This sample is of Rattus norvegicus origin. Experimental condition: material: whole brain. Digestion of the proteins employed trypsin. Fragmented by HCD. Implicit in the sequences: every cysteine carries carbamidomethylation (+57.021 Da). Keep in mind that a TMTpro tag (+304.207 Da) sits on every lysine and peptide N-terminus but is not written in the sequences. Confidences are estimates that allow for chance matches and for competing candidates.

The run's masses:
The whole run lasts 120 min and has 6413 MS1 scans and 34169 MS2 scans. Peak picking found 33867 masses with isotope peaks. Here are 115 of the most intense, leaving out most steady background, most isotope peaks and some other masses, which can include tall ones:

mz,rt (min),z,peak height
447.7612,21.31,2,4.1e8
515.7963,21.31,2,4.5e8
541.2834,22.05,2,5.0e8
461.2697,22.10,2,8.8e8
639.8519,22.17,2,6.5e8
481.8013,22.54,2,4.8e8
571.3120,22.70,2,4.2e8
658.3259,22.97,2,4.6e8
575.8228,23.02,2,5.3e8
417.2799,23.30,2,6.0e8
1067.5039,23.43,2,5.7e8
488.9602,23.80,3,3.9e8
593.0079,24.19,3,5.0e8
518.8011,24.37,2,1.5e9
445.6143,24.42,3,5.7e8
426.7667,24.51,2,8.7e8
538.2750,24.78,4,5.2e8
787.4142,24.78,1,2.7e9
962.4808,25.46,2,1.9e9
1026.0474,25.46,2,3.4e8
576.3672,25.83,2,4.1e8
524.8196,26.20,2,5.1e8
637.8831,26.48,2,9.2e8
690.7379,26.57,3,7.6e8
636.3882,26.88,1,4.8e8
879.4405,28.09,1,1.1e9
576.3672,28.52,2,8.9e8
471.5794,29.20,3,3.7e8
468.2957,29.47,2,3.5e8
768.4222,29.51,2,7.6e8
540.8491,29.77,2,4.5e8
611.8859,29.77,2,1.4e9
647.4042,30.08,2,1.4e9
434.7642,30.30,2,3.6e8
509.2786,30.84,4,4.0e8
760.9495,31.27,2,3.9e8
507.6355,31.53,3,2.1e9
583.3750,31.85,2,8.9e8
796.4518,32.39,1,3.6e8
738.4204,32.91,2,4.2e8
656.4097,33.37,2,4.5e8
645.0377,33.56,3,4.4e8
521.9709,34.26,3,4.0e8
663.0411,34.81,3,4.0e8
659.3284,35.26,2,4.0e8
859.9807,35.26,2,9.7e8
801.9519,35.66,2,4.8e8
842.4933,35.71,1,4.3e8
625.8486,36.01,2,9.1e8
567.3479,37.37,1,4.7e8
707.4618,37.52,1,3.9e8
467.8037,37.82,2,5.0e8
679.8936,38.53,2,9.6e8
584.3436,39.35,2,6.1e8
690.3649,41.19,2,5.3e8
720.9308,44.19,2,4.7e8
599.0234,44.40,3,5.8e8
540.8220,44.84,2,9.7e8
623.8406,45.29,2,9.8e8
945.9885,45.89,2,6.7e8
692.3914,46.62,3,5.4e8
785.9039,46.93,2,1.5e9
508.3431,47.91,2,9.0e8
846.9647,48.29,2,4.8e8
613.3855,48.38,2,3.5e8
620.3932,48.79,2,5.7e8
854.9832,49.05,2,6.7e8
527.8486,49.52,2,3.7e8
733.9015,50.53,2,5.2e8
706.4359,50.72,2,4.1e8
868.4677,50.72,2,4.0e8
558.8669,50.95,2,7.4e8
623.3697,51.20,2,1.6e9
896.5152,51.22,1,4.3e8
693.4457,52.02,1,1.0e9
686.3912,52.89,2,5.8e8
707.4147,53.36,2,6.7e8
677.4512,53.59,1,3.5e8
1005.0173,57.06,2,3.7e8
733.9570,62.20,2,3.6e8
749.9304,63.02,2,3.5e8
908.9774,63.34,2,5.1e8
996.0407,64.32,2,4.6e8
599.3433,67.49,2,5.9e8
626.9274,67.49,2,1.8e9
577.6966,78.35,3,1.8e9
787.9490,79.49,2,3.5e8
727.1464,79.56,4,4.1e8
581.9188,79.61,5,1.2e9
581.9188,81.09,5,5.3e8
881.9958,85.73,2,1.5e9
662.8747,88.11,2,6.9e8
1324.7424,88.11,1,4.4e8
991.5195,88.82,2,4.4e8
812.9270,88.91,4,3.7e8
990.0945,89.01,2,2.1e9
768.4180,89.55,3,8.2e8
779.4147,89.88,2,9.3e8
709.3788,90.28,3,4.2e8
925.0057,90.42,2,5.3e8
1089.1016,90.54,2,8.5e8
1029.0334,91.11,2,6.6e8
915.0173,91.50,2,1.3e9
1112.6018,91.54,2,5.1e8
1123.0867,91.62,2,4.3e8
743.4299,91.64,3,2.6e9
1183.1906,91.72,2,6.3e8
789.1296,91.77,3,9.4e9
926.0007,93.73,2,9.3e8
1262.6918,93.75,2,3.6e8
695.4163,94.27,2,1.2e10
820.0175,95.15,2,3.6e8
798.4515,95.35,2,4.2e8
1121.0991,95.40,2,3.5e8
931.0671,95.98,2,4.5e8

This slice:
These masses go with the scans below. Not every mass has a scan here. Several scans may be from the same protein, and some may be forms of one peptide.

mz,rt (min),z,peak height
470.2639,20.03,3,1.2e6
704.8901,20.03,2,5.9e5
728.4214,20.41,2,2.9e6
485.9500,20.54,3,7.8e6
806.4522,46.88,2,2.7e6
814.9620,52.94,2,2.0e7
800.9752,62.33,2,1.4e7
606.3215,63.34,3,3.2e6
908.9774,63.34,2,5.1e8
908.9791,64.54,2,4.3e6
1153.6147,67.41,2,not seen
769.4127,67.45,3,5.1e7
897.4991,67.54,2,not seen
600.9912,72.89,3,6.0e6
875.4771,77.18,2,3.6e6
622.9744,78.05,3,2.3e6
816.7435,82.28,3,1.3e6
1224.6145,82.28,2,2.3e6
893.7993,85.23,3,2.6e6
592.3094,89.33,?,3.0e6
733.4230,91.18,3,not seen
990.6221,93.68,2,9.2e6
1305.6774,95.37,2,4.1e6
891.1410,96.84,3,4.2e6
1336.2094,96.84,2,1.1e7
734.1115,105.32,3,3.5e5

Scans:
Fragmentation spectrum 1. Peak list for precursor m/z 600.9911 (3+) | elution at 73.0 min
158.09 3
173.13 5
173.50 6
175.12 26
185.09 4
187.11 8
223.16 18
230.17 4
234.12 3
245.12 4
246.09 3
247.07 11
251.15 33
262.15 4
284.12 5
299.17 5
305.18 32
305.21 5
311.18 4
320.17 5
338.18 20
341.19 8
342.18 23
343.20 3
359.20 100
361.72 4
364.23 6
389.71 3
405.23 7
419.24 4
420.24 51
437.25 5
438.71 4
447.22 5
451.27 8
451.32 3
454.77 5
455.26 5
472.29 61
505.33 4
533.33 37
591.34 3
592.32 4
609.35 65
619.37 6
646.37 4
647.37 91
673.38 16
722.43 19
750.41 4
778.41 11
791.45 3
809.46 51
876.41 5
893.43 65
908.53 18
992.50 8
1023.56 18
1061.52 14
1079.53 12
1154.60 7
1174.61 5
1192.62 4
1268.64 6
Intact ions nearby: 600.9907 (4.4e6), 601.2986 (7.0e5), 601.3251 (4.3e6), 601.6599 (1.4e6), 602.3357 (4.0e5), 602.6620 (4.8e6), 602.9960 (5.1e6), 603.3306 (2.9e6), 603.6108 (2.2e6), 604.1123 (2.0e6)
First choice: DLNMDVSLHLPSR
Confidence: 99%
Annotation: y1 +R 175.12 | y2 +S 262.15 | y3 +P 359.20 | y4 +L 472.29 | y5 +H 609.35 | y5++ 305.18 | y6 +L 722.43 | y6++ 361.72 | y7 +S 809.46 | y7++ 405.23 | y8 +V 908.53 | y8++ 454.77 | y9 +D 1023.56 | y10 +M 1154.60 | y11 +N 1268.64 | b1 +D 420.24 | b2 +L 533.33 | b3 +N 647.37 | b4 +M 778.41 | b5 +D 893.43 | b6 +V 992.50 | b7 +S 1079.53 | b8 +L 1192.62 | y1-NH3 158.09 | y2-NH3 245.12 | y3-H2O 341.19 | y3-NH3 342.18 | y4-NH3 455.26 | y5-H2O 591.34 | y5-NH3 592.32 | y7-H2O 791.45 | b5-NH3 876.41 | b7-H2O 1061.52 | b8-H2O 1174.61 | a2 505.33 | a3 619.37 | a4 750.41 | int PS 185.09 | int VS 187.11 | int LH-CO 223.16 | int NM 246.09 | int MD 247.07 | int LH 251.15 | int SLH-H2O 320.17 | int SLH 338.18 | int LHL 364.23 | int VSLH 437.25 | int SLHL 451.27 | tag ion 305.21

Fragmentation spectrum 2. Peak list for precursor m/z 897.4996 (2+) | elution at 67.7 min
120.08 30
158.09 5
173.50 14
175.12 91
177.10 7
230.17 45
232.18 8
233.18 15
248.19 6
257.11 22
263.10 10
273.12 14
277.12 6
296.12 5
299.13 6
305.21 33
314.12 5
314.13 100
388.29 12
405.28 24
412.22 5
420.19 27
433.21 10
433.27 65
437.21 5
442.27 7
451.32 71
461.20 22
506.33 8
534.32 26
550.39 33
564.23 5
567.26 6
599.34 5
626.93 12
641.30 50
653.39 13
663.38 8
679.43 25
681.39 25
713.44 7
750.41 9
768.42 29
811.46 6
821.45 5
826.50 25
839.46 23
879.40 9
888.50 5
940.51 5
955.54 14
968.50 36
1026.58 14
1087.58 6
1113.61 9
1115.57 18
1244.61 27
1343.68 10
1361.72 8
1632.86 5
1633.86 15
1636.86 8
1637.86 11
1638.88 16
First choice: QTFSAEFEVK
Confidence: 99%
Annotation: y1 +K 451.32 | y2 +V 550.39 | y3 +E 679.43 | y4 +F 826.50 | y5 +E 955.54 | y6 +A 1026.58 | y7 +S 1113.61 | y9 +TF 1361.72 | b1 +Q 433.27 | b2 +T 534.32 | b3 +F 681.39 | b4 +S 768.42 | b5 +A 839.46 | b6 +E 968.50 | b7 +F 1115.57 | b8 +E 1244.61 | b9 +V 1343.68 | b3-H2O 663.38 | b4-H2O 750.41 | b5-H2O 821.45 | a1 405.28 | a2 506.33 | a3 653.39 | a5 811.46 | a6 940.51 | a7 1087.58 | p-H2O++ 888.50 | int EF 277.12 | imm(F) 120.08 | tag ion 305.21

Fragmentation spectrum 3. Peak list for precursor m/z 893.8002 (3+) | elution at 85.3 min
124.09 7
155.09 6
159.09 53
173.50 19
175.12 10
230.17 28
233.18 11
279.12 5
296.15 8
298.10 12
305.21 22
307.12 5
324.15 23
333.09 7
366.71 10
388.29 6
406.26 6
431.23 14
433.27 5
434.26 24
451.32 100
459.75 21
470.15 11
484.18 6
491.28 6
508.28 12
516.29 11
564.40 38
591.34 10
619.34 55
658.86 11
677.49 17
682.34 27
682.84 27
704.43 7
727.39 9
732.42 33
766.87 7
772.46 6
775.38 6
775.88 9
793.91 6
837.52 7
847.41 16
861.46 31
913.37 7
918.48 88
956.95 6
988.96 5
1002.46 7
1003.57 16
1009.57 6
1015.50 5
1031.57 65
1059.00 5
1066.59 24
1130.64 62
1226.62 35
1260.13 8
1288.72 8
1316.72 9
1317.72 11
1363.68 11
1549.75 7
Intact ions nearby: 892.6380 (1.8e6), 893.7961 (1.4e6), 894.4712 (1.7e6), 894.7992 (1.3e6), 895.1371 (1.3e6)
First choice: EGQIEGIVWHCGDGCLIK
Confidence: 99%
Annotation: y1 +K 451.32 | y2 +I 564.40 | y3 +L 677.49 | y4 +C 837.52 | y6 +DG 1009.57 | y7 +G 1066.59 | y8 +C 1226.62 | y9 +H 1363.68 | y9++ 682.34 | y10 +W 1549.75 | y10++ 775.38 | b1 +E 434.26 | b2 +G 491.28 | b3 +Q 619.34 | b4 +I 732.42 | b5 +E 861.46 | b6 +G 918.48 | b7 +I 1031.57 | b8 +V 1130.64 | b9 +W 1316.72 | b10++ +H 727.39 | y10-NH3++ 766.87 | a1 406.26 | a3 591.34 | a4 704.43 | a7 1003.57 | a9 1288.72 | int WH-CO 296.15 | int HC 298.10 | int WH 324.15 | int CGD 333.09 | int HCGD 470.15 | int WHC 484.18 | imm(W) 159.09 | tag ion 305.21 | y9++ isotope 682.84 | y10++ isotope 775.88 | b9 isotope 1317.72

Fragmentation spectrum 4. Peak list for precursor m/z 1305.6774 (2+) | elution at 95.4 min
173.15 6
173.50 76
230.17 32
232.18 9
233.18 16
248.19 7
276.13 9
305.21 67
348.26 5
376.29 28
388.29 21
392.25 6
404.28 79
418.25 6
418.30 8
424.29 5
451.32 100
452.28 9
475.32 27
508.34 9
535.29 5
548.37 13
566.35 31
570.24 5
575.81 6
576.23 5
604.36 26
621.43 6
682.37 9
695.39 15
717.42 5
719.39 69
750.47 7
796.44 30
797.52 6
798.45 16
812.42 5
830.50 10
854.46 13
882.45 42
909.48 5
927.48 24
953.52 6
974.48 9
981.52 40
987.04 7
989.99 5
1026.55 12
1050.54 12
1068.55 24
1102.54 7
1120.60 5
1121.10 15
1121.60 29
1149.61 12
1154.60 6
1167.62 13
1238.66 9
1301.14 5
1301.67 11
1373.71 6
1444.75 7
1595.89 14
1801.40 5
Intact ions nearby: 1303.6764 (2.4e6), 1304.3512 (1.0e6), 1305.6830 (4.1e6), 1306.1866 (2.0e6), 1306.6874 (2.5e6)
First choice: VAEDYVSVAAFQVMTEDK
Confidence: 99%
Annotation: y1 +K 451.32 | y2 +D 566.35 | y3 +E 695.39 | y4 +T 796.44 | y5 +M 927.48 | y6 +V 1026.55 | y7 +Q 1154.60 | y8 +F 1301.67 | b1 +V 404.28 | b2 +A 475.32 | b3 +E 604.36 | b4 +D 719.39 | b5 +Y 882.45 | b6 +V 981.52 | b7 +S 1068.55 | b8 +V 1167.62 | b9 +A 1238.66 | y5-H2O 909.48 | b7-H2O 1050.54 | b8-H2O 1149.61 | a1 376.29 | a5 854.46 | a6 953.52 | int FQ 276.13 | tag ion 305.21

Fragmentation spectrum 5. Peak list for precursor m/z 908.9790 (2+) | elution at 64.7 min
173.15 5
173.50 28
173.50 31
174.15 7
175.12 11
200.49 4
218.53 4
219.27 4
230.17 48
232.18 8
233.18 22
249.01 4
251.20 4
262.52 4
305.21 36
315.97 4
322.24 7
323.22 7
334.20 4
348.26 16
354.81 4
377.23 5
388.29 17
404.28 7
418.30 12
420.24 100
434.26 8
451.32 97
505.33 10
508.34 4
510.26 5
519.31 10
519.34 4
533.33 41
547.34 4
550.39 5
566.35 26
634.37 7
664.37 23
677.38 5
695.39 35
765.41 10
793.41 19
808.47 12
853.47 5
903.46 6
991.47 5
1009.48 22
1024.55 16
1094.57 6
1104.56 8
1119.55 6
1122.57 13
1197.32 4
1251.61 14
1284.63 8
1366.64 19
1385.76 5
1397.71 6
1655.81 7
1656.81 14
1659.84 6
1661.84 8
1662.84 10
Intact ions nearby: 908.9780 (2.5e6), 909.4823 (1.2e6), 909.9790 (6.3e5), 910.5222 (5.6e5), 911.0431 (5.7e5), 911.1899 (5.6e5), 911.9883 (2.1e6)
First choice: DIMEDTIEDK
Confidence: 99%
Annotation: y1 +K 451.32 | y2 +D 566.35 | y3 +E 695.39 | y4 +I 808.47 | y6 +DT 1024.55 | y8 +ME 1284.63 | y9 +I 1397.71 | b1 +D 420.24 | b2 +I 533.33 | b3 +M 664.37 | b4 +E 793.41 | b6 +DT 1009.48 | b7 +I 1122.57 | b8 +E 1251.61 | b9 +D 1366.64 | y3-H2O 677.38 | b6-H2O 991.47 | b7-H2O 1104.56 | a2 505.33 | a4 765.41 | a7 1094.57 | tag ion 305.21

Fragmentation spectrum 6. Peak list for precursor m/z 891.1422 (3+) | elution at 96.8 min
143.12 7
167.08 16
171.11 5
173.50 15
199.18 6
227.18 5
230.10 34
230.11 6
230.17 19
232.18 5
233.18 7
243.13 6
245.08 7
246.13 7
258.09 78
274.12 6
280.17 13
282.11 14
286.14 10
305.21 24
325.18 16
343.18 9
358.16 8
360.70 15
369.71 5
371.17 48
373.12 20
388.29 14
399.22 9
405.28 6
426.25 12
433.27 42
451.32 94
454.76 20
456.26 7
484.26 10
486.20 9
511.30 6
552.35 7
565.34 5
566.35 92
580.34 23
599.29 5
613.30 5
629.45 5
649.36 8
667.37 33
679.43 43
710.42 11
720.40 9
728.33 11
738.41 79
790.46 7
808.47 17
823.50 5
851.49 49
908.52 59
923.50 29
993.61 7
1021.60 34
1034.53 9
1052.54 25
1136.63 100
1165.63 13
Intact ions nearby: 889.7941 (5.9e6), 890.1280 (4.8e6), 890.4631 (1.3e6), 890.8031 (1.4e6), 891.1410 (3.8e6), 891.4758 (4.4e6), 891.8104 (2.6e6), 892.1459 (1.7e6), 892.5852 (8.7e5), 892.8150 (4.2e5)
First choice: QFSALGLDPCLLEDELDK
Confidence: 99%
Annotation: y1 +K 451.32 | y2 +D 566.35 | y3 +L 679.43 | y4 +E 808.47 | y5 +D 923.50 | y6 +E 1052.54 | y7 +L 1165.63 | b1 +Q 433.27 | b2 +F 580.34 | b3 +S 667.37 | b4 +A 738.41 | b5 +L 851.49 | b6 +G 908.52 | b7 +L 1021.60 | b8 +D 1136.63 | y4-H2O 790.46 | y6-H2O 1034.53 | b3-H2O 649.36 | b4-H2O 720.40 | a1 405.28 | a2 552.35 | a4 710.42 | a5 823.50 | a7 993.61 | int LG-CO 143.12 | int LG 171.11 | int LL-CO 199.18 | int LL 227.18 | int PC-CO 230.10 | int LE 243.13 | int ED 245.08 | int CL-CO 246.13 | int PC 258.09 | int CL 274.12 | int GLD 286.14 | int LED 358.16 | int PCL 371.17 | int DPC 373.12 | int LGLD 399.22 | int PCLL 484.26 | int LDPC 486.20 | int PCLLE 613.30 | int PCLLED 728.33 | tag ion 305.21

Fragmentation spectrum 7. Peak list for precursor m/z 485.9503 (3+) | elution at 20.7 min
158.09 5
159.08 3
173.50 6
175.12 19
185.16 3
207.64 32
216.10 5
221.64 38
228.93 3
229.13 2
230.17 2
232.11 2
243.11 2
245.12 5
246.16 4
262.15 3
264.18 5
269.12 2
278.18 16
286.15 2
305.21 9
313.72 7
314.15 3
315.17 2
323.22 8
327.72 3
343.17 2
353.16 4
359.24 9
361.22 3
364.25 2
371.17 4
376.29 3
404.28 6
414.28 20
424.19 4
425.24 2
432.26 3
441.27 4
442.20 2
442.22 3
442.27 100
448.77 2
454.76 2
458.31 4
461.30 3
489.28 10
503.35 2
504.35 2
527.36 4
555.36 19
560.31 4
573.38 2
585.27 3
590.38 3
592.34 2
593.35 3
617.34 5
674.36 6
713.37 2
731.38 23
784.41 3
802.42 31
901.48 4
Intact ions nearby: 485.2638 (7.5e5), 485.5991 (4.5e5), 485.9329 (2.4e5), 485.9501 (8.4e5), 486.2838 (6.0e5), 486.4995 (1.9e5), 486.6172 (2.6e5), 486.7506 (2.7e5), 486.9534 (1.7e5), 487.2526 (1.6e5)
First choice: HLVAGGGAGAVSR
Confidence: 99%
Annotation: y1 +R 175.12 | y2 +S 262.15 | y3 +V 361.22 | y4 +A 432.26 | y5 +G 489.28 | y6 +A 560.31 | y7 +G 617.34 | y8 +G 674.36 | y9 +G 731.38 | y10 +A 802.42 | y11 +V 901.48 | b1 +H 442.27 | b1++ 221.64 | b2 +L 555.36 | b2++ 278.18 | b3++ +V 327.72 | b7++ 448.77 | y1-NH3 158.09 | y2-NH3 245.12 | y9-H2O 713.37 | y10-H2O 784.41 | a1 414.28 | a2 527.36 | int AGGG 243.11 | int GAVS 315.17 | tag ion 305.21

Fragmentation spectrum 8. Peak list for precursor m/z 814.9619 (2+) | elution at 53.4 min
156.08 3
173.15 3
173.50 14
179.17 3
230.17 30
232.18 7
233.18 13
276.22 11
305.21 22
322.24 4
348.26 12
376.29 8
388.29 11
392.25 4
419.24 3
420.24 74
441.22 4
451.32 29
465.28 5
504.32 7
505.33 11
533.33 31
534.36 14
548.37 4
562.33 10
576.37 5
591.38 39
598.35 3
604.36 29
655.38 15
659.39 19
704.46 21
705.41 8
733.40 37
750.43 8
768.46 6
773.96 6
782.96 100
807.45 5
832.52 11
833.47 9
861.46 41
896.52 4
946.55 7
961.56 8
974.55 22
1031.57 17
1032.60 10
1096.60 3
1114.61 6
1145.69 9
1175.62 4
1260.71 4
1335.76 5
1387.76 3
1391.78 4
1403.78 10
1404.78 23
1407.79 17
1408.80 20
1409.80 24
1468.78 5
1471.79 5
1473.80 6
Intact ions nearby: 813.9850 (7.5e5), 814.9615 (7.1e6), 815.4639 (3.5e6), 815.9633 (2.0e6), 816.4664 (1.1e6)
First choice: DIAEQLGM[+15.9949]K
Confidence: 99%
Annotation: y1 +K 451.32 | y2 +M[+15.9949] 598.35 | y3 +G 655.38 | y4 +L 768.46 | y5 +Q 896.52 | y7 +AE 1096.60 | b1 +D 420.24 | b2 +I 533.33 | b3 +A 604.36 | b4 +E 733.40 | b5 +Q 861.46 | b6 +L 974.55 | b7 +G 1031.57 | y2-CH4SO 534.36 | y3-CH4SO 591.38 | y4-CH4SO 704.46 | y5-CH4SO 832.52 | y6-CH4SO 961.56 | y7-CH4SO 1032.60 | y8-CH4SO 1145.69 | b8-CH4SO 1114.61 | a1 392.25 | a2 505.33 | a3 576.37 | a4 705.41 | a5 833.47 | a6 946.55 | p-CH4SO++ 782.96 | tag ion 305.21

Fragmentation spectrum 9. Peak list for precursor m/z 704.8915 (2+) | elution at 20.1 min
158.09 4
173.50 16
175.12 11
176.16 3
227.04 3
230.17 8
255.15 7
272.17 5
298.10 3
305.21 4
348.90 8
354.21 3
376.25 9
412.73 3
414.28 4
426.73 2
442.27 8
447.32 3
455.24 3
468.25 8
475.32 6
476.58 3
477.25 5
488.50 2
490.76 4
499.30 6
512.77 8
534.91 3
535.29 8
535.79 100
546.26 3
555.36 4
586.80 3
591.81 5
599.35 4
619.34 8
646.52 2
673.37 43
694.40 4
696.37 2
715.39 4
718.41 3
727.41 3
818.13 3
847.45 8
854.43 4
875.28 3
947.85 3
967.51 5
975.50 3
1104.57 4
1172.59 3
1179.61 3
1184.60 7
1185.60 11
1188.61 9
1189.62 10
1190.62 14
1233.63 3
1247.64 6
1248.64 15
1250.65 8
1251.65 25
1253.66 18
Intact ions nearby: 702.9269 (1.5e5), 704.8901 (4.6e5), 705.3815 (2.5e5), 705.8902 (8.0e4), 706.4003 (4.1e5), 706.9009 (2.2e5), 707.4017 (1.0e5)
First choice: HLCHTALPR
Confidence: 99%
Annotation: y1 +R 175.12 | y2 +P 272.17 | y6 694.40 | y7 +C 854.43 | y8 +L 967.51 | b1 +H 442.27 | b2 +L 555.36 | b3 +C 715.39 | b4++ +H 426.73 | b5++ +T 477.25 | b6++ +A 512.77 | y1-NH3 158.09 | y2-NH3 255.15 | b5-H2O++ 468.25 | a1 414.28 | tag ion 305.21

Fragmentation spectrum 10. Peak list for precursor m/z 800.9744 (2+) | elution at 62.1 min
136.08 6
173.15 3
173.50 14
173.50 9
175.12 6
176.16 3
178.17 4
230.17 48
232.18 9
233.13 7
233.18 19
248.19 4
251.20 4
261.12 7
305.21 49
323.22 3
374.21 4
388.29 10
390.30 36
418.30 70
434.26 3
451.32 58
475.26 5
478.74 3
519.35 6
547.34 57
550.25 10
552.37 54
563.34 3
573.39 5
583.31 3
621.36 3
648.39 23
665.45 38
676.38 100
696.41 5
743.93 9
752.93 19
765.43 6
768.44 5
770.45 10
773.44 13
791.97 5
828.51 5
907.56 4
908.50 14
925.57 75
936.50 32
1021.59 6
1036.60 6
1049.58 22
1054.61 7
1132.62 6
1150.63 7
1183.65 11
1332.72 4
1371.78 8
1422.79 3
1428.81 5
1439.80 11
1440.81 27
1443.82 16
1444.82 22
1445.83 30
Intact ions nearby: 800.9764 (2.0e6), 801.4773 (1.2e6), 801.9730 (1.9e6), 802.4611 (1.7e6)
First choice: LEEPYLTK
Confidence: 99%
Annotation: y1 +K 451.32 | y2 +T 552.37 | y3 +L 665.45 | y4 +Y 828.51 | y5 +P 925.57 | y6 +E 1054.61 | y7 +E 1183.65 | b1 +L 418.30 | b2 +E 547.34 | b3 +E 676.38 | b4 +P 773.44 | b5 +Y 936.50 | b6 +L 1049.58 | b7 +T 1150.63 | y5-H2O 907.56 | y6-H2O 1036.60 | b7-H2O 1132.62 | a1 390.30 | a2 519.35 | a3 648.39 | a5 908.50 | a6 1021.59 | p-H2O++ 791.97 | int PY-CO 233.13 | int PY 261.12 | int PYL 374.21 | int PYLT 475.26 | imm(Y) 136.08 | tag ion 305.21

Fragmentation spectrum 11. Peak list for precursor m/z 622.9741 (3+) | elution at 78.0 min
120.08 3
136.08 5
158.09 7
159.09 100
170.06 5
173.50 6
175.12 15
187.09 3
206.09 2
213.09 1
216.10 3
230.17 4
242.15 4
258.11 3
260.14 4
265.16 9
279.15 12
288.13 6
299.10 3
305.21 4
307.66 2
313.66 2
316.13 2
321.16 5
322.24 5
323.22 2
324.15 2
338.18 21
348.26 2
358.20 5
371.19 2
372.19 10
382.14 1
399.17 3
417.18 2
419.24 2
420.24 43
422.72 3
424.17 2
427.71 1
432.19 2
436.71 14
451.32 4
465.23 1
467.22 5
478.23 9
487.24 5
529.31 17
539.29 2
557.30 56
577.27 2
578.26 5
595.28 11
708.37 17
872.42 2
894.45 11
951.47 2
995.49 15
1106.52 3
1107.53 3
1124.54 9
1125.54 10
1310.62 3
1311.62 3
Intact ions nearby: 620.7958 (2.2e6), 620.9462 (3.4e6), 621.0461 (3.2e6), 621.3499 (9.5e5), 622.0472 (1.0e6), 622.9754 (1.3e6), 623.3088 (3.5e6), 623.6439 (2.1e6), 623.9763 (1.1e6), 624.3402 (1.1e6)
First choice: DHWETWLQEYR
Confidence: 99%
Annotation: y1 +R 175.12 | y2 +Y 338.18 | y3 +E 467.22 | y4 +Q 595.28 | y5 +L 708.37 | y6 +W 894.45 | y7 +T 995.49 | y8 +E 1124.54 | y9 +W 1310.62 | b1 +D 420.24 | b2 +H 557.30 | b2++ 279.15 | b3++ +W 372.19 | b4 +E 872.42 | b4++ 436.71 | b5++ +T 487.24 | y1-NH3 158.09 | y2-NH3 321.16 | y4-H2O 577.27 | y4-NH3 578.26 | y8-H2O 1106.52 | b2-H2O 539.29 | b4-H2O++ 427.71 | b5-H2O++ 478.23 | a2 529.31 | int LQ 242.15 | int QE 258.11 | int TW-CO 260.14 | int TW 288.13 | int WE 316.13 | int HW 324.15 | int LQE 371.19 | int WET-H2O 399.17 | int WET 417.18 | imm(Y) 136.08 | imm(W) 159.09 | tag ion 305.21 | y8-H2O isotope 1107.53 | y8 isotope 1125.54 | y9 isotope 1311.62

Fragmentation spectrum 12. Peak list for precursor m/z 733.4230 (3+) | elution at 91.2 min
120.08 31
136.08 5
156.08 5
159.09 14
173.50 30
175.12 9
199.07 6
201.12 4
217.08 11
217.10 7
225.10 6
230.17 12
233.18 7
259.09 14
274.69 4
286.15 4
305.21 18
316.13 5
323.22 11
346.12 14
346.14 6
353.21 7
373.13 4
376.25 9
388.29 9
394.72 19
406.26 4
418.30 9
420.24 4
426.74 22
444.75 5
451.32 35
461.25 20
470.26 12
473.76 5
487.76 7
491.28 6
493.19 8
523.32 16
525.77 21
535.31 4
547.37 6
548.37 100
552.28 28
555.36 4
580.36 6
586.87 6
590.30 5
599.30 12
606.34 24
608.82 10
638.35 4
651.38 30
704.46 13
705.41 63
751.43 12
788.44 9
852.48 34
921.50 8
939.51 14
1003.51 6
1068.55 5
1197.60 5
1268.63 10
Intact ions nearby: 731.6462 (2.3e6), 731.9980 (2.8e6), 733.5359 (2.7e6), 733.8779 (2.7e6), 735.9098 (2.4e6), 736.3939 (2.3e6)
First choice: TEAVFSEEALIGVPK
Confidence: 99%
Annotation: y1 +K 451.32 | y2 +P 548.37 | y2++ 274.69 | y4 +GV 704.46 | b1 +T 406.26 | b2 +E 535.31 | b3 +A 606.34 | b4 +V 705.41 | b5 +F 852.48 | b6 +S 939.51 | b7 +E 1068.55 | b8 +E 1197.60 | b9 +A 1268.63 | b6-H2O 921.50 | int SE-H2O 199.07 | int SE 217.08 | int EE 259.09 | int SEE 346.12 | int FSEE 493.19 | imm(F) 120.08 | tag ion 305.21

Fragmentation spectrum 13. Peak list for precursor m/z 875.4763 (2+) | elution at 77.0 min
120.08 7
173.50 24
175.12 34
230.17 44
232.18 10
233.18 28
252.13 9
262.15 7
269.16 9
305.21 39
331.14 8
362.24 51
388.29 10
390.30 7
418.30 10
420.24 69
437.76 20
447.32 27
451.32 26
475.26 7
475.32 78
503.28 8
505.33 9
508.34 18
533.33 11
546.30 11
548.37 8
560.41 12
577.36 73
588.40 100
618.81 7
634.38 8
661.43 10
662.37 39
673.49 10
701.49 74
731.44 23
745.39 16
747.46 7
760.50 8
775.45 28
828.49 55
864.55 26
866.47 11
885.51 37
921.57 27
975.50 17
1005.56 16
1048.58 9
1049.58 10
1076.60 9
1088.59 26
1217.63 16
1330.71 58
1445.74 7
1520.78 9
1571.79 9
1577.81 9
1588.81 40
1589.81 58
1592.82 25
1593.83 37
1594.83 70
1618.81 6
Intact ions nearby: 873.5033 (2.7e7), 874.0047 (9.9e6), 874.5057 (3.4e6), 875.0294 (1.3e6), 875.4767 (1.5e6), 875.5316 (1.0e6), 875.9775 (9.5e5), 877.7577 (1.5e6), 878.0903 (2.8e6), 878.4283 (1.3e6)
First choice: DIELVMAQANVSR
Confidence: 99%
Annotation: y1 +R 175.12 | y2 +S 262.15 | y4 +NV 475.26 | y5 +A 546.30 | y7 +AQ 745.39 | y9 +VM 975.50 | y10 +L 1088.59 | y11 +E 1217.63 | y12 +I 1330.71 | b1 +D 420.24 | b2 +I 533.33 | b3 +E 662.37 | b4 +L 775.45 | b6 +VM 1005.56 | b7 +A 1076.60 | a2 505.33 | a4 747.46 | p-H2O++ 866.47 | int MAQ 331.14 | tag ion 305.21

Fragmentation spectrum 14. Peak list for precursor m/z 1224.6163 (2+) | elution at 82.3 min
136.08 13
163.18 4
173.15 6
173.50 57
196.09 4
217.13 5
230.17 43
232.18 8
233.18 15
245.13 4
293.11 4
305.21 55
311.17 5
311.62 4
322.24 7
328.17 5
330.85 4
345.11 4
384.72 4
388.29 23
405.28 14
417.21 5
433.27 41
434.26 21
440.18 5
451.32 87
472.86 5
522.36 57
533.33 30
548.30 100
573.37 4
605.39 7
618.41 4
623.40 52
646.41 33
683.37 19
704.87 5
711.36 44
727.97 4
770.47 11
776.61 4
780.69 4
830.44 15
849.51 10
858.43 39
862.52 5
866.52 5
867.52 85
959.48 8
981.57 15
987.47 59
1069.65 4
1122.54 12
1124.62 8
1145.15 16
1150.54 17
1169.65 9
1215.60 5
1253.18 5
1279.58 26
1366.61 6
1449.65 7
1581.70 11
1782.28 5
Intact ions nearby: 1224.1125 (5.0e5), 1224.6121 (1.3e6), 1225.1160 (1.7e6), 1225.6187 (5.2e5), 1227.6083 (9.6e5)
First choice: QDYFEYESTNPFTAK
Confidence: 99%
Annotation: y1 +K 451.32 | y2 +A 522.36 | y3 +T 623.40 | y4 +F 770.47 | y5 +P 867.52 | y6 +N 981.57 | y8 +ST 1169.65 | b1 +Q 433.27 | b2 +D 548.30 | b3 +Y 711.36 | b4 +F 858.43 | b5 +E 987.47 | b6 +Y 1150.54 | b7 +E 1279.58 | b8 +S 1366.61 | b10 +TN 1581.70 | y3-H2O 605.39 | y5-H2O 849.51 | b9-H2O 1449.65 | a1 405.28 | a3 683.37 | a4 830.44 | a5 959.48 | a6 1122.54 | p-H2O++ 1215.60 | int PF-CO 217.13 | int PF 245.13 | int EY 293.11 | int PFTA 417.21 | int YFE 440.18 | imm(Y) 136.08 | tag ion 305.21

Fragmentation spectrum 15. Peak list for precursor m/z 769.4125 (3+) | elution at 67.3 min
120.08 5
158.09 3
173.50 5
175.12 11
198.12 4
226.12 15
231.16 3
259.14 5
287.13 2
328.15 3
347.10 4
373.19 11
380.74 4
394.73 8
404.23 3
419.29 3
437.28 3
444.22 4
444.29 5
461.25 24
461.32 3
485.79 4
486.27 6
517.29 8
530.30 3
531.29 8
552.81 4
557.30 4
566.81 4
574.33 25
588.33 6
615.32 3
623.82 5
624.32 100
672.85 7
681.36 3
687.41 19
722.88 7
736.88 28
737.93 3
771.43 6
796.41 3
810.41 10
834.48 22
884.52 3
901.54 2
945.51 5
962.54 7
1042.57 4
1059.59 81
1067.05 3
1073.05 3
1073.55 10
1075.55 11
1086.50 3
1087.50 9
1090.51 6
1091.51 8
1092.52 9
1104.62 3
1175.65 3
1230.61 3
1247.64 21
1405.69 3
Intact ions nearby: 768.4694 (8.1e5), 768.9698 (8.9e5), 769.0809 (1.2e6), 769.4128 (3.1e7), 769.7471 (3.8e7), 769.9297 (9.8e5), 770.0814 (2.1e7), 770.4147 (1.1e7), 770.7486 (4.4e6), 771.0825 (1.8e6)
First choice: RPTEICADPQFIIGGATR
Confidence: 99%
Annotation: y1 +R 175.12 | y4 +GAT 404.23 | y5 +G 461.25 | y6 +I 574.33 | y7 +I 687.41 | y8 +F 834.48 | y9 +Q 962.54 | y10 +P 1059.59 | y10++ 530.30 | y13 +CAD 1405.69 | b1 +R 461.32 | b1++ 231.16 | b4++ +PTE 394.73 | b5 +I 901.54 | b6++ +C 531.29 | b7++ +A 566.81 | b8 +D 1247.64 | b8++ 624.32 | b9++ +P 672.85 | b10++ +Q 736.88 | b11++ +F 810.41 | y1-NH3 158.09 | y2-NH3 259.14 | y5-NH3 444.22 | y6-NH3 557.30 | y9-NH3 945.51 | y10-NH3 1042.57 | b4-NH3 771.43 | b5-NH3 884.52 | b8-NH3 1230.61 | b8-H2O++ 615.32 | int PQ-CO 198.12 | int PQ 226.12 | int GGAT 287.13 | int PTE 328.15 | int CAD 347.10 | int PQF 373.19 | int PQFI 486.27 | imm(F) 120.08

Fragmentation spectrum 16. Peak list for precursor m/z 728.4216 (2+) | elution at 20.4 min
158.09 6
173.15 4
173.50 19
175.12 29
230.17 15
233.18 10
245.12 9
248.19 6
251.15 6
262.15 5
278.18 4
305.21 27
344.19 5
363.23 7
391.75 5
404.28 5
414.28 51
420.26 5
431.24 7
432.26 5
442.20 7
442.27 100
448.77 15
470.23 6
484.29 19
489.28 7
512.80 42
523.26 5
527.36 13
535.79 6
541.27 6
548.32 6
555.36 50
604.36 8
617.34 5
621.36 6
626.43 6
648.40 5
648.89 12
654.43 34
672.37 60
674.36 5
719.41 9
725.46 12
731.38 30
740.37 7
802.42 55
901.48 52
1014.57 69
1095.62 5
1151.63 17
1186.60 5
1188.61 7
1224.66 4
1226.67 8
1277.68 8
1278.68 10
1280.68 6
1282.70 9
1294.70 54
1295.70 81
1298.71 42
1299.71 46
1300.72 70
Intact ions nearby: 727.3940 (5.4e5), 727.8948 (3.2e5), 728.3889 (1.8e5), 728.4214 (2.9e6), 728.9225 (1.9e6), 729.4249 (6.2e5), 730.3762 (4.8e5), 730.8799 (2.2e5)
The same neutral mass as scan 7, at another charge and at about the same time. Shared peaks include scan 7's y2, y4, y5, y7, y8, y9, y10 and y11.
First choice: HLVAGGGAGAVSR
Confidence: 99%
Annotation: y1 +R 175.12 | y2 +S 262.15 | y4 +AV 432.26 | y5 +G 489.28 | y7 +GA 617.34 | y8 +G 674.36 | y9 +G 731.38 | y10 +A 802.42 | y11 +V 901.48 | y12 +L 1014.57 | b1 +H 442.27 | b2 +L 555.36 | b3 +V 654.43 | b4 +A 725.46 | b6++ +GG 420.26 | b7++ +G 448.77 | b8++ +A 484.29 | b9++ +G 512.80 | b10 +A 1095.62 | b10++ 548.32 | y1-NH3 158.09 | y2-NH3 245.12 | y3-NH3 344.19 | a1 414.28 | a2 527.36 | a3 626.43 | p-H2O++ 719.41 | tag ion 305.21

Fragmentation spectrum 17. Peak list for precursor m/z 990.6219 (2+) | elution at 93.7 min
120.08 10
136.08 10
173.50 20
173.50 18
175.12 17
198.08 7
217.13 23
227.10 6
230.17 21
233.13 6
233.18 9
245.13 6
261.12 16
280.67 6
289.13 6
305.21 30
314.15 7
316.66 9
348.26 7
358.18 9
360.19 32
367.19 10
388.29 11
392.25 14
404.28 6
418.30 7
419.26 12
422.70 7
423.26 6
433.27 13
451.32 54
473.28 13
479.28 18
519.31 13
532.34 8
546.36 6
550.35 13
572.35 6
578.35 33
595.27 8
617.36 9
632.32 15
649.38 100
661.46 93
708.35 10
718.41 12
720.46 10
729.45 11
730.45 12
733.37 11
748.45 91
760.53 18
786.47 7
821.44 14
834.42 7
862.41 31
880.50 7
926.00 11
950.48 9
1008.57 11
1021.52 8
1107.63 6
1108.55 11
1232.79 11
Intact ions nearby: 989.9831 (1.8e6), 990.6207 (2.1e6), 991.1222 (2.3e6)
First choice: SSVAVPYVIVPLK
Confidence: 99%
Annotation: y1 +K 451.32 | y3 +PL 661.46 | y4 +V 760.53 | y8 1232.79 | b1 +S 392.25 | b2 +S 479.28 | b3 +V 578.35 | b4 +A 649.38 | b5 +V 748.45 | b7 +PY 1008.57 | b8 +V 1107.63 | b5-H2O 730.45 | a3 550.35 | a5 720.46 | int PY-CO 233.13 | int PY 261.12 | int VPY 360.19 | int PYVI 473.28 | int PYVIV 572.35 | imm(Y) 136.08 | tag ion 305.21

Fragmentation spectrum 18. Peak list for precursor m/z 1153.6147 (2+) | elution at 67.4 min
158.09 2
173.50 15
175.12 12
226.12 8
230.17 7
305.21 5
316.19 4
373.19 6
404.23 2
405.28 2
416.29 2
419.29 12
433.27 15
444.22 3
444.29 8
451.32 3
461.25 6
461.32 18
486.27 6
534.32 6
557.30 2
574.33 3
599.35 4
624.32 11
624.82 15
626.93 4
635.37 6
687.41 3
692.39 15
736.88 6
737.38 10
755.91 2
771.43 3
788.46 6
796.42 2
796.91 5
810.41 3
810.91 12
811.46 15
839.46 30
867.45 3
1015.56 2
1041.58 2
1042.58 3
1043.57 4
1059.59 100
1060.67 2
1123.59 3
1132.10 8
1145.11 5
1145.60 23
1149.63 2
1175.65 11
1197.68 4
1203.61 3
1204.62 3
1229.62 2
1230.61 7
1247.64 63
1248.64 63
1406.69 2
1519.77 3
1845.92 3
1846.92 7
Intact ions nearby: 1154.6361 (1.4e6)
The same neutral mass as scan 15, at another charge and at about the same time. The peaks in common include scan 15's b10++, b11++, y1, y4, y5, y6, y7 and y10.
First choice: RPTEICADPQFIIGGATR
Confidence: 99%
Annotation: y1 +R 175.12 | y4 +GAT 404.23 | y5 +G 461.25 | y6 +I 574.33 | y7 +I 687.41 | y10 +PQF 1059.59 | y17 1845.92 | b1 +R 461.32 | b4 +PTE 788.46 | b8 1247.64 | b10++ +PQ 736.88 | b11++ +F 810.41 | y1-NH3 158.09 | y5-NH3 444.22 | y6-NH3 557.30 | y10-H2O 1041.58 | y10-NH3 1042.58 | b4-NH3 771.43 | b6-H2O 1043.57 | b8-H2O 1229.62 | b8-NH3 1230.61 | p-NH3++ 1145.11 | int PQ 226.12 | int PQF 373.19 | int PQFI 486.27 | tag ion 305.21 | b10++ isotope 737.38 | b8 isotope 1248.64

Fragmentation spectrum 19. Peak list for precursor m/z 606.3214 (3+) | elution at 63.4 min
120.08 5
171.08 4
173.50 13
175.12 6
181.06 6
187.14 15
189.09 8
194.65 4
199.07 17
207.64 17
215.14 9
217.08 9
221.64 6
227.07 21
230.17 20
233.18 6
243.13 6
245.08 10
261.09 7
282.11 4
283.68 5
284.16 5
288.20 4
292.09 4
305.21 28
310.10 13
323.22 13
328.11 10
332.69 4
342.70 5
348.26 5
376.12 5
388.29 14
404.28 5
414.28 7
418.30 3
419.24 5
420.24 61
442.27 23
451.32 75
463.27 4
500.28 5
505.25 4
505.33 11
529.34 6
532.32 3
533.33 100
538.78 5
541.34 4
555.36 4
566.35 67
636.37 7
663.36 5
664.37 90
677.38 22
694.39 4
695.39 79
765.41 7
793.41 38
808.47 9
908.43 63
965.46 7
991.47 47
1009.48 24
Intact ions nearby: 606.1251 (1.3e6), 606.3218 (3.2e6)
Same neutral mass as scan 5, in a different charge state. Recurring here: that scan's b2, b3, b4, b6, y1, y2, y3 and y4.
First choice: DIMEDTIEDK
Confidence: 99%
Annotation: y1 +K 451.32 | y2 +D 566.35 | y2++ 283.68 | y3 +E 695.39 | y4 +I 808.47 | b1 +D 420.24 | b2 +I 533.33 | b3 +M 664.37 | b4 +E 793.41 | b5 +D 908.43 | b6 +T 1009.48 | y3-H2O 677.38 | b6-H2O 991.47 | a2 505.33 | a3 636.37 | a4 765.41 | int TI-CO 187.14 | int DT-CO 189.09 | int DT-H2O 199.07 | int TI 215.14 | int DT 217.08 | int ED-H2O 227.07 | int IE 243.13 | int ED 245.08 | int ME 261.09 | int MED 376.12 | tag ion 305.21

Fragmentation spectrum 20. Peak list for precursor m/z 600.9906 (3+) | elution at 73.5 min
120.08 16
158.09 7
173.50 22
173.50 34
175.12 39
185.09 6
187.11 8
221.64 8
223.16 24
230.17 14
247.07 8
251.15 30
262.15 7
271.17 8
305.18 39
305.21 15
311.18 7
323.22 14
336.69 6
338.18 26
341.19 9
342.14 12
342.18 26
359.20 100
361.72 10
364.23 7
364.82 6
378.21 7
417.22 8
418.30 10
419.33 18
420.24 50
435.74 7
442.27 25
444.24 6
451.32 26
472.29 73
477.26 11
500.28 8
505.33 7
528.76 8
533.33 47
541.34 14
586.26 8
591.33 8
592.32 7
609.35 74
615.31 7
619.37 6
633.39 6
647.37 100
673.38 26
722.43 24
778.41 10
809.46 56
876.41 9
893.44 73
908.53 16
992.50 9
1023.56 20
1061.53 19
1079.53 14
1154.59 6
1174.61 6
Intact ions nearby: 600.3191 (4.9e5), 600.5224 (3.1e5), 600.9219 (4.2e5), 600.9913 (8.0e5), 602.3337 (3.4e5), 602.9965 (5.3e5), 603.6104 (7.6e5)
The same precursor as scan 1. Shared peaks include that scan's y5, y5++, y6, y6++, y7, y8, y9 and y10.
First choice: DLNMDVSLHLPSR
Confidence: 99%
Annotation: y1 +R 175.12 | y2 +S 262.15 | y3 +P 359.20 | y4 +L 472.29 | y5 +H 609.35 | y5++ 305.18 | y6 +L 722.43 | y6++ 361.72 | y7 +S 809.46 | y8 +V 908.53 | y9 +D 1023.56 | y10 +M 1154.59 | b1 +D 420.24 | b2 +L 533.33 | b3 +N 647.37 | b4 +M 778.41 | b5 +D 893.44 | b6 +V 992.50 | b7 +S 1079.53 | y1-NH3 158.09 | y3-H2O 341.19 | y3-NH3 342.18 | y5-H2O 591.33 | y5-NH3 592.32 | b5-NH3 876.41 | b7-H2O 1061.53 | b8-H2O 1174.61 | a2 505.33 | a3 619.37 | int PS 185.09 | int VS 187.11 | int LH-CO 223.16 | int MD 247.07 | int LH 251.15 | int SLH 338.18 | int LHL 364.23 | tag ion 305.21

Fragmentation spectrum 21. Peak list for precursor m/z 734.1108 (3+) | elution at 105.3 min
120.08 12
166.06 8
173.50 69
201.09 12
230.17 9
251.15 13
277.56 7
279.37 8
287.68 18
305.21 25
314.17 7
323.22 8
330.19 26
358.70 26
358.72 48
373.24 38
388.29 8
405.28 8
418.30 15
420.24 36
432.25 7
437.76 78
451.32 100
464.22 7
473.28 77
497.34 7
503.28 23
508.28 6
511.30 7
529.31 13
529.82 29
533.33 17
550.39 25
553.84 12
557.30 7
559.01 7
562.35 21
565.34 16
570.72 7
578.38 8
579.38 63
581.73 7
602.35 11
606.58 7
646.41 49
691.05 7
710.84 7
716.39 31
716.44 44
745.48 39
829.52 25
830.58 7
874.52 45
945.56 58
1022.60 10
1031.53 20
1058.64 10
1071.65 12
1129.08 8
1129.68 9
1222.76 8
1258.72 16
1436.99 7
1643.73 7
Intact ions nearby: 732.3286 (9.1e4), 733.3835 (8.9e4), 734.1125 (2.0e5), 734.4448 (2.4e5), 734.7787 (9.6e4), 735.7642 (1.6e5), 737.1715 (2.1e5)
First choice: DLLVEALAEILHQK
Confidence: 99%
Annotation: y1 +K 451.32 | y2 +Q 579.38 | y3 +H 716.44 | y3++ 358.72 | y4 +L 829.52 | y6 +EI 1071.65 | b1 +D 420.24 | b2 +L 533.33 | b3 +L 646.41 | b4 +V 745.48 | b5 +E 874.52 | b6 +A 945.56 | b7 +L 1058.64 | b8 +A 1129.68 | b9 +E 1258.72 | y2-NH3 562.35 | int EA 201.09 | int LH 251.15 | int EAL 314.17 | tag ion 305.21

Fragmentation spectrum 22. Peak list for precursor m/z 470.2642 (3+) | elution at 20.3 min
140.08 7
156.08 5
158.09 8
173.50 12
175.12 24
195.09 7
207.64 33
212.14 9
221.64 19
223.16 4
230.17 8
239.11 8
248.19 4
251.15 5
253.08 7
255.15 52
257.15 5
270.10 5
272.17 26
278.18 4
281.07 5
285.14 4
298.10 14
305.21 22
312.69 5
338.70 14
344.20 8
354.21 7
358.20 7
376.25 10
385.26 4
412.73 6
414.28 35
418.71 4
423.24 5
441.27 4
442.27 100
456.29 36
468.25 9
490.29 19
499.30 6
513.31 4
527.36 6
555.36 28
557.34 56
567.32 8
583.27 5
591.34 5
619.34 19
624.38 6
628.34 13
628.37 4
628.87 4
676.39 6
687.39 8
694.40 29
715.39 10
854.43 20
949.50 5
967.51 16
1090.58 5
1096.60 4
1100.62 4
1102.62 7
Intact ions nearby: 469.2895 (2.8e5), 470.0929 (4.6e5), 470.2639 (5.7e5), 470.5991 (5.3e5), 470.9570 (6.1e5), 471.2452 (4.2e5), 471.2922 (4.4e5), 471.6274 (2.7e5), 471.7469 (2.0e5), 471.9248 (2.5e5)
The same neutral mass as scan 9, at another charge and at about the same time. Shared peaks include scan 9's b1, b2, b3, y1, y2, y6, y7 and y8.
First choice: HLCHTALPR
Confidence: 99%
Annotation: y1 +R 175.12 | y2 +P 272.17 | y3 +L 385.26 | y4 +A 456.29 | y5 +T 557.34 | y6 +H 694.40 | y7 +C 854.43 | y8 +L 967.51 | b1 +H 442.27 | b1++ 221.64 | b2 +L 555.36 | b2++ 278.18 | b3 +C 715.39 | b3++ 358.20 | y1-NH3 158.09 | y2-NH3 255.15 | y6-H2O 676.39 | y6-H2O++ 338.70 | y7-H2O++ 418.71 | y8-H2O 949.50 | b5-H2O++ 468.25 | a1 414.28 | a2 527.36 | a3 687.39 | int HT 239.11 | int CH-CO 270.10 | int CH 298.10 | int HTAL 423.24 | tag ion 305.21

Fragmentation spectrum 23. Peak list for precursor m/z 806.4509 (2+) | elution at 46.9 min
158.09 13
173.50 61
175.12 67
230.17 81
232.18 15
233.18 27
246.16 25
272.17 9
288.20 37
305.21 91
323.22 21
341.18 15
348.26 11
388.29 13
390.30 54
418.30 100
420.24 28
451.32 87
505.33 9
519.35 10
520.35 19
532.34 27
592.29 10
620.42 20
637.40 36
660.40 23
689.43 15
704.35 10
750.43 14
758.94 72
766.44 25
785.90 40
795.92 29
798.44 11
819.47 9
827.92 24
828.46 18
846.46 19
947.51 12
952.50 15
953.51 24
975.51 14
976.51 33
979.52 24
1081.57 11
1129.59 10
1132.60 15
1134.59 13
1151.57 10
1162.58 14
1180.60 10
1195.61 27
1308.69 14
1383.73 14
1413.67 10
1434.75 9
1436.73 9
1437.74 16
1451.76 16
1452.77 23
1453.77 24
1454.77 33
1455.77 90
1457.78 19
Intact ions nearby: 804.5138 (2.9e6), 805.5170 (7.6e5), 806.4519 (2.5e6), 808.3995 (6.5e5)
First choice: LNQGEEWK
Confidence: 99%
Annotation: y1 +K 451.32 | y2 +W 637.40 | y3 +E 766.44 | y5 +GE 952.50 | b1 +L 418.30 | b2 +N 532.34 | b3 +Q 660.40 | b5 +GE 846.46 | b6 +E 975.51 | b5-H2O 828.46 | a1 390.30 | a6 947.51 | tag ion 305.21

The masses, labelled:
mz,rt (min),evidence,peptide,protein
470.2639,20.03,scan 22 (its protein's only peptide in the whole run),HLCHTALPR,Wasf1 (rests on one peptide)
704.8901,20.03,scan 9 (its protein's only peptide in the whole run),HLCHTALPR,Wasf1 (rests on one peptide)
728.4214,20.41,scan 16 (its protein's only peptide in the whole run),HLVAGGGAGAVSR,Slc25a25 (rests on one peptide)
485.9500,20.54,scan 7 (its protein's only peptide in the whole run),HLVAGGGAGAVSR,Slc25a25 (rests on one peptide)
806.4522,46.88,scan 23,LNQGEEWK,Mx2 (or a close relative)
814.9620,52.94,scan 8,DIAEQLGM[+15.9949]K,Ndufa10
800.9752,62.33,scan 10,LEEPYLTK,C3
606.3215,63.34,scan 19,DIMEDTIEDK,Stxbp1
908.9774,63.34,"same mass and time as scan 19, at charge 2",DIMEDTIEDK,Stxbp1
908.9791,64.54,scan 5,DIMEDTIEDK,Stxbp1
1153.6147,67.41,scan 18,RPTEICADPQFIIGGATR,Capn2
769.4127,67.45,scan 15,RPTEICADPQFIIGGATR,Capn2
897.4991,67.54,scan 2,QTFSAEFEVK,C3
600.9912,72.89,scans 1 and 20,DLNMDVSLHLPSR,C3
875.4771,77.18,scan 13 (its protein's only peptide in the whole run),DIELVMAQANVSR,Nacad (rests on one peptide)
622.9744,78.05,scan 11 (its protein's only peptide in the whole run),DHWETWLQEYR,Selenoo (rests on one peptide)
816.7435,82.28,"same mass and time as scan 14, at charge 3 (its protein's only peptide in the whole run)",QDYFEYESTNPFTAK,Rab11fip2 (rests on one peptide)
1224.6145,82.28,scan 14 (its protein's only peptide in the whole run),QDYFEYESTNPFTAK,Rab11fip2 (rests on one peptide)
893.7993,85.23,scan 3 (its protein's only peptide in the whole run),EGQIEGIVWHCGDGCLIK,RNA ligase 1 (Q6AXM9) (rests on one peptide)
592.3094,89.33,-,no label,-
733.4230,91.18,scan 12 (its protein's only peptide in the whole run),TEAVFSEEALIGVPK,Mecr (rests on one peptide)
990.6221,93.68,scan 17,SSVAVPYVIVPLK,C3
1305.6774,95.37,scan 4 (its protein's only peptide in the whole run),VAEDYVSVAAFQVMTEDK,Rab24 (rests on one peptide)
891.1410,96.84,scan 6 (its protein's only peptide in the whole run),QFSALGLDPCLLEDELDK,Slc6a17 (rests on one peptide)
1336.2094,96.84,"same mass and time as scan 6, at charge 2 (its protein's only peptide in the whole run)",QFSALGLDPCLLEDELDK,Slc6a17 (rests on one peptide)
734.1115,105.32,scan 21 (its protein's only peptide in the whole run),DLLVEALAEILHQK,Dop1b (rests on one peptide)

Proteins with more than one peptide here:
- Scans 1, 2, 10, 17 and 20: 4 peptides of Complement C3 (C3, P01026). These scans cover residues 216-225, 892-904, 1202-1209 and 1291-1303 of its 1663 residues.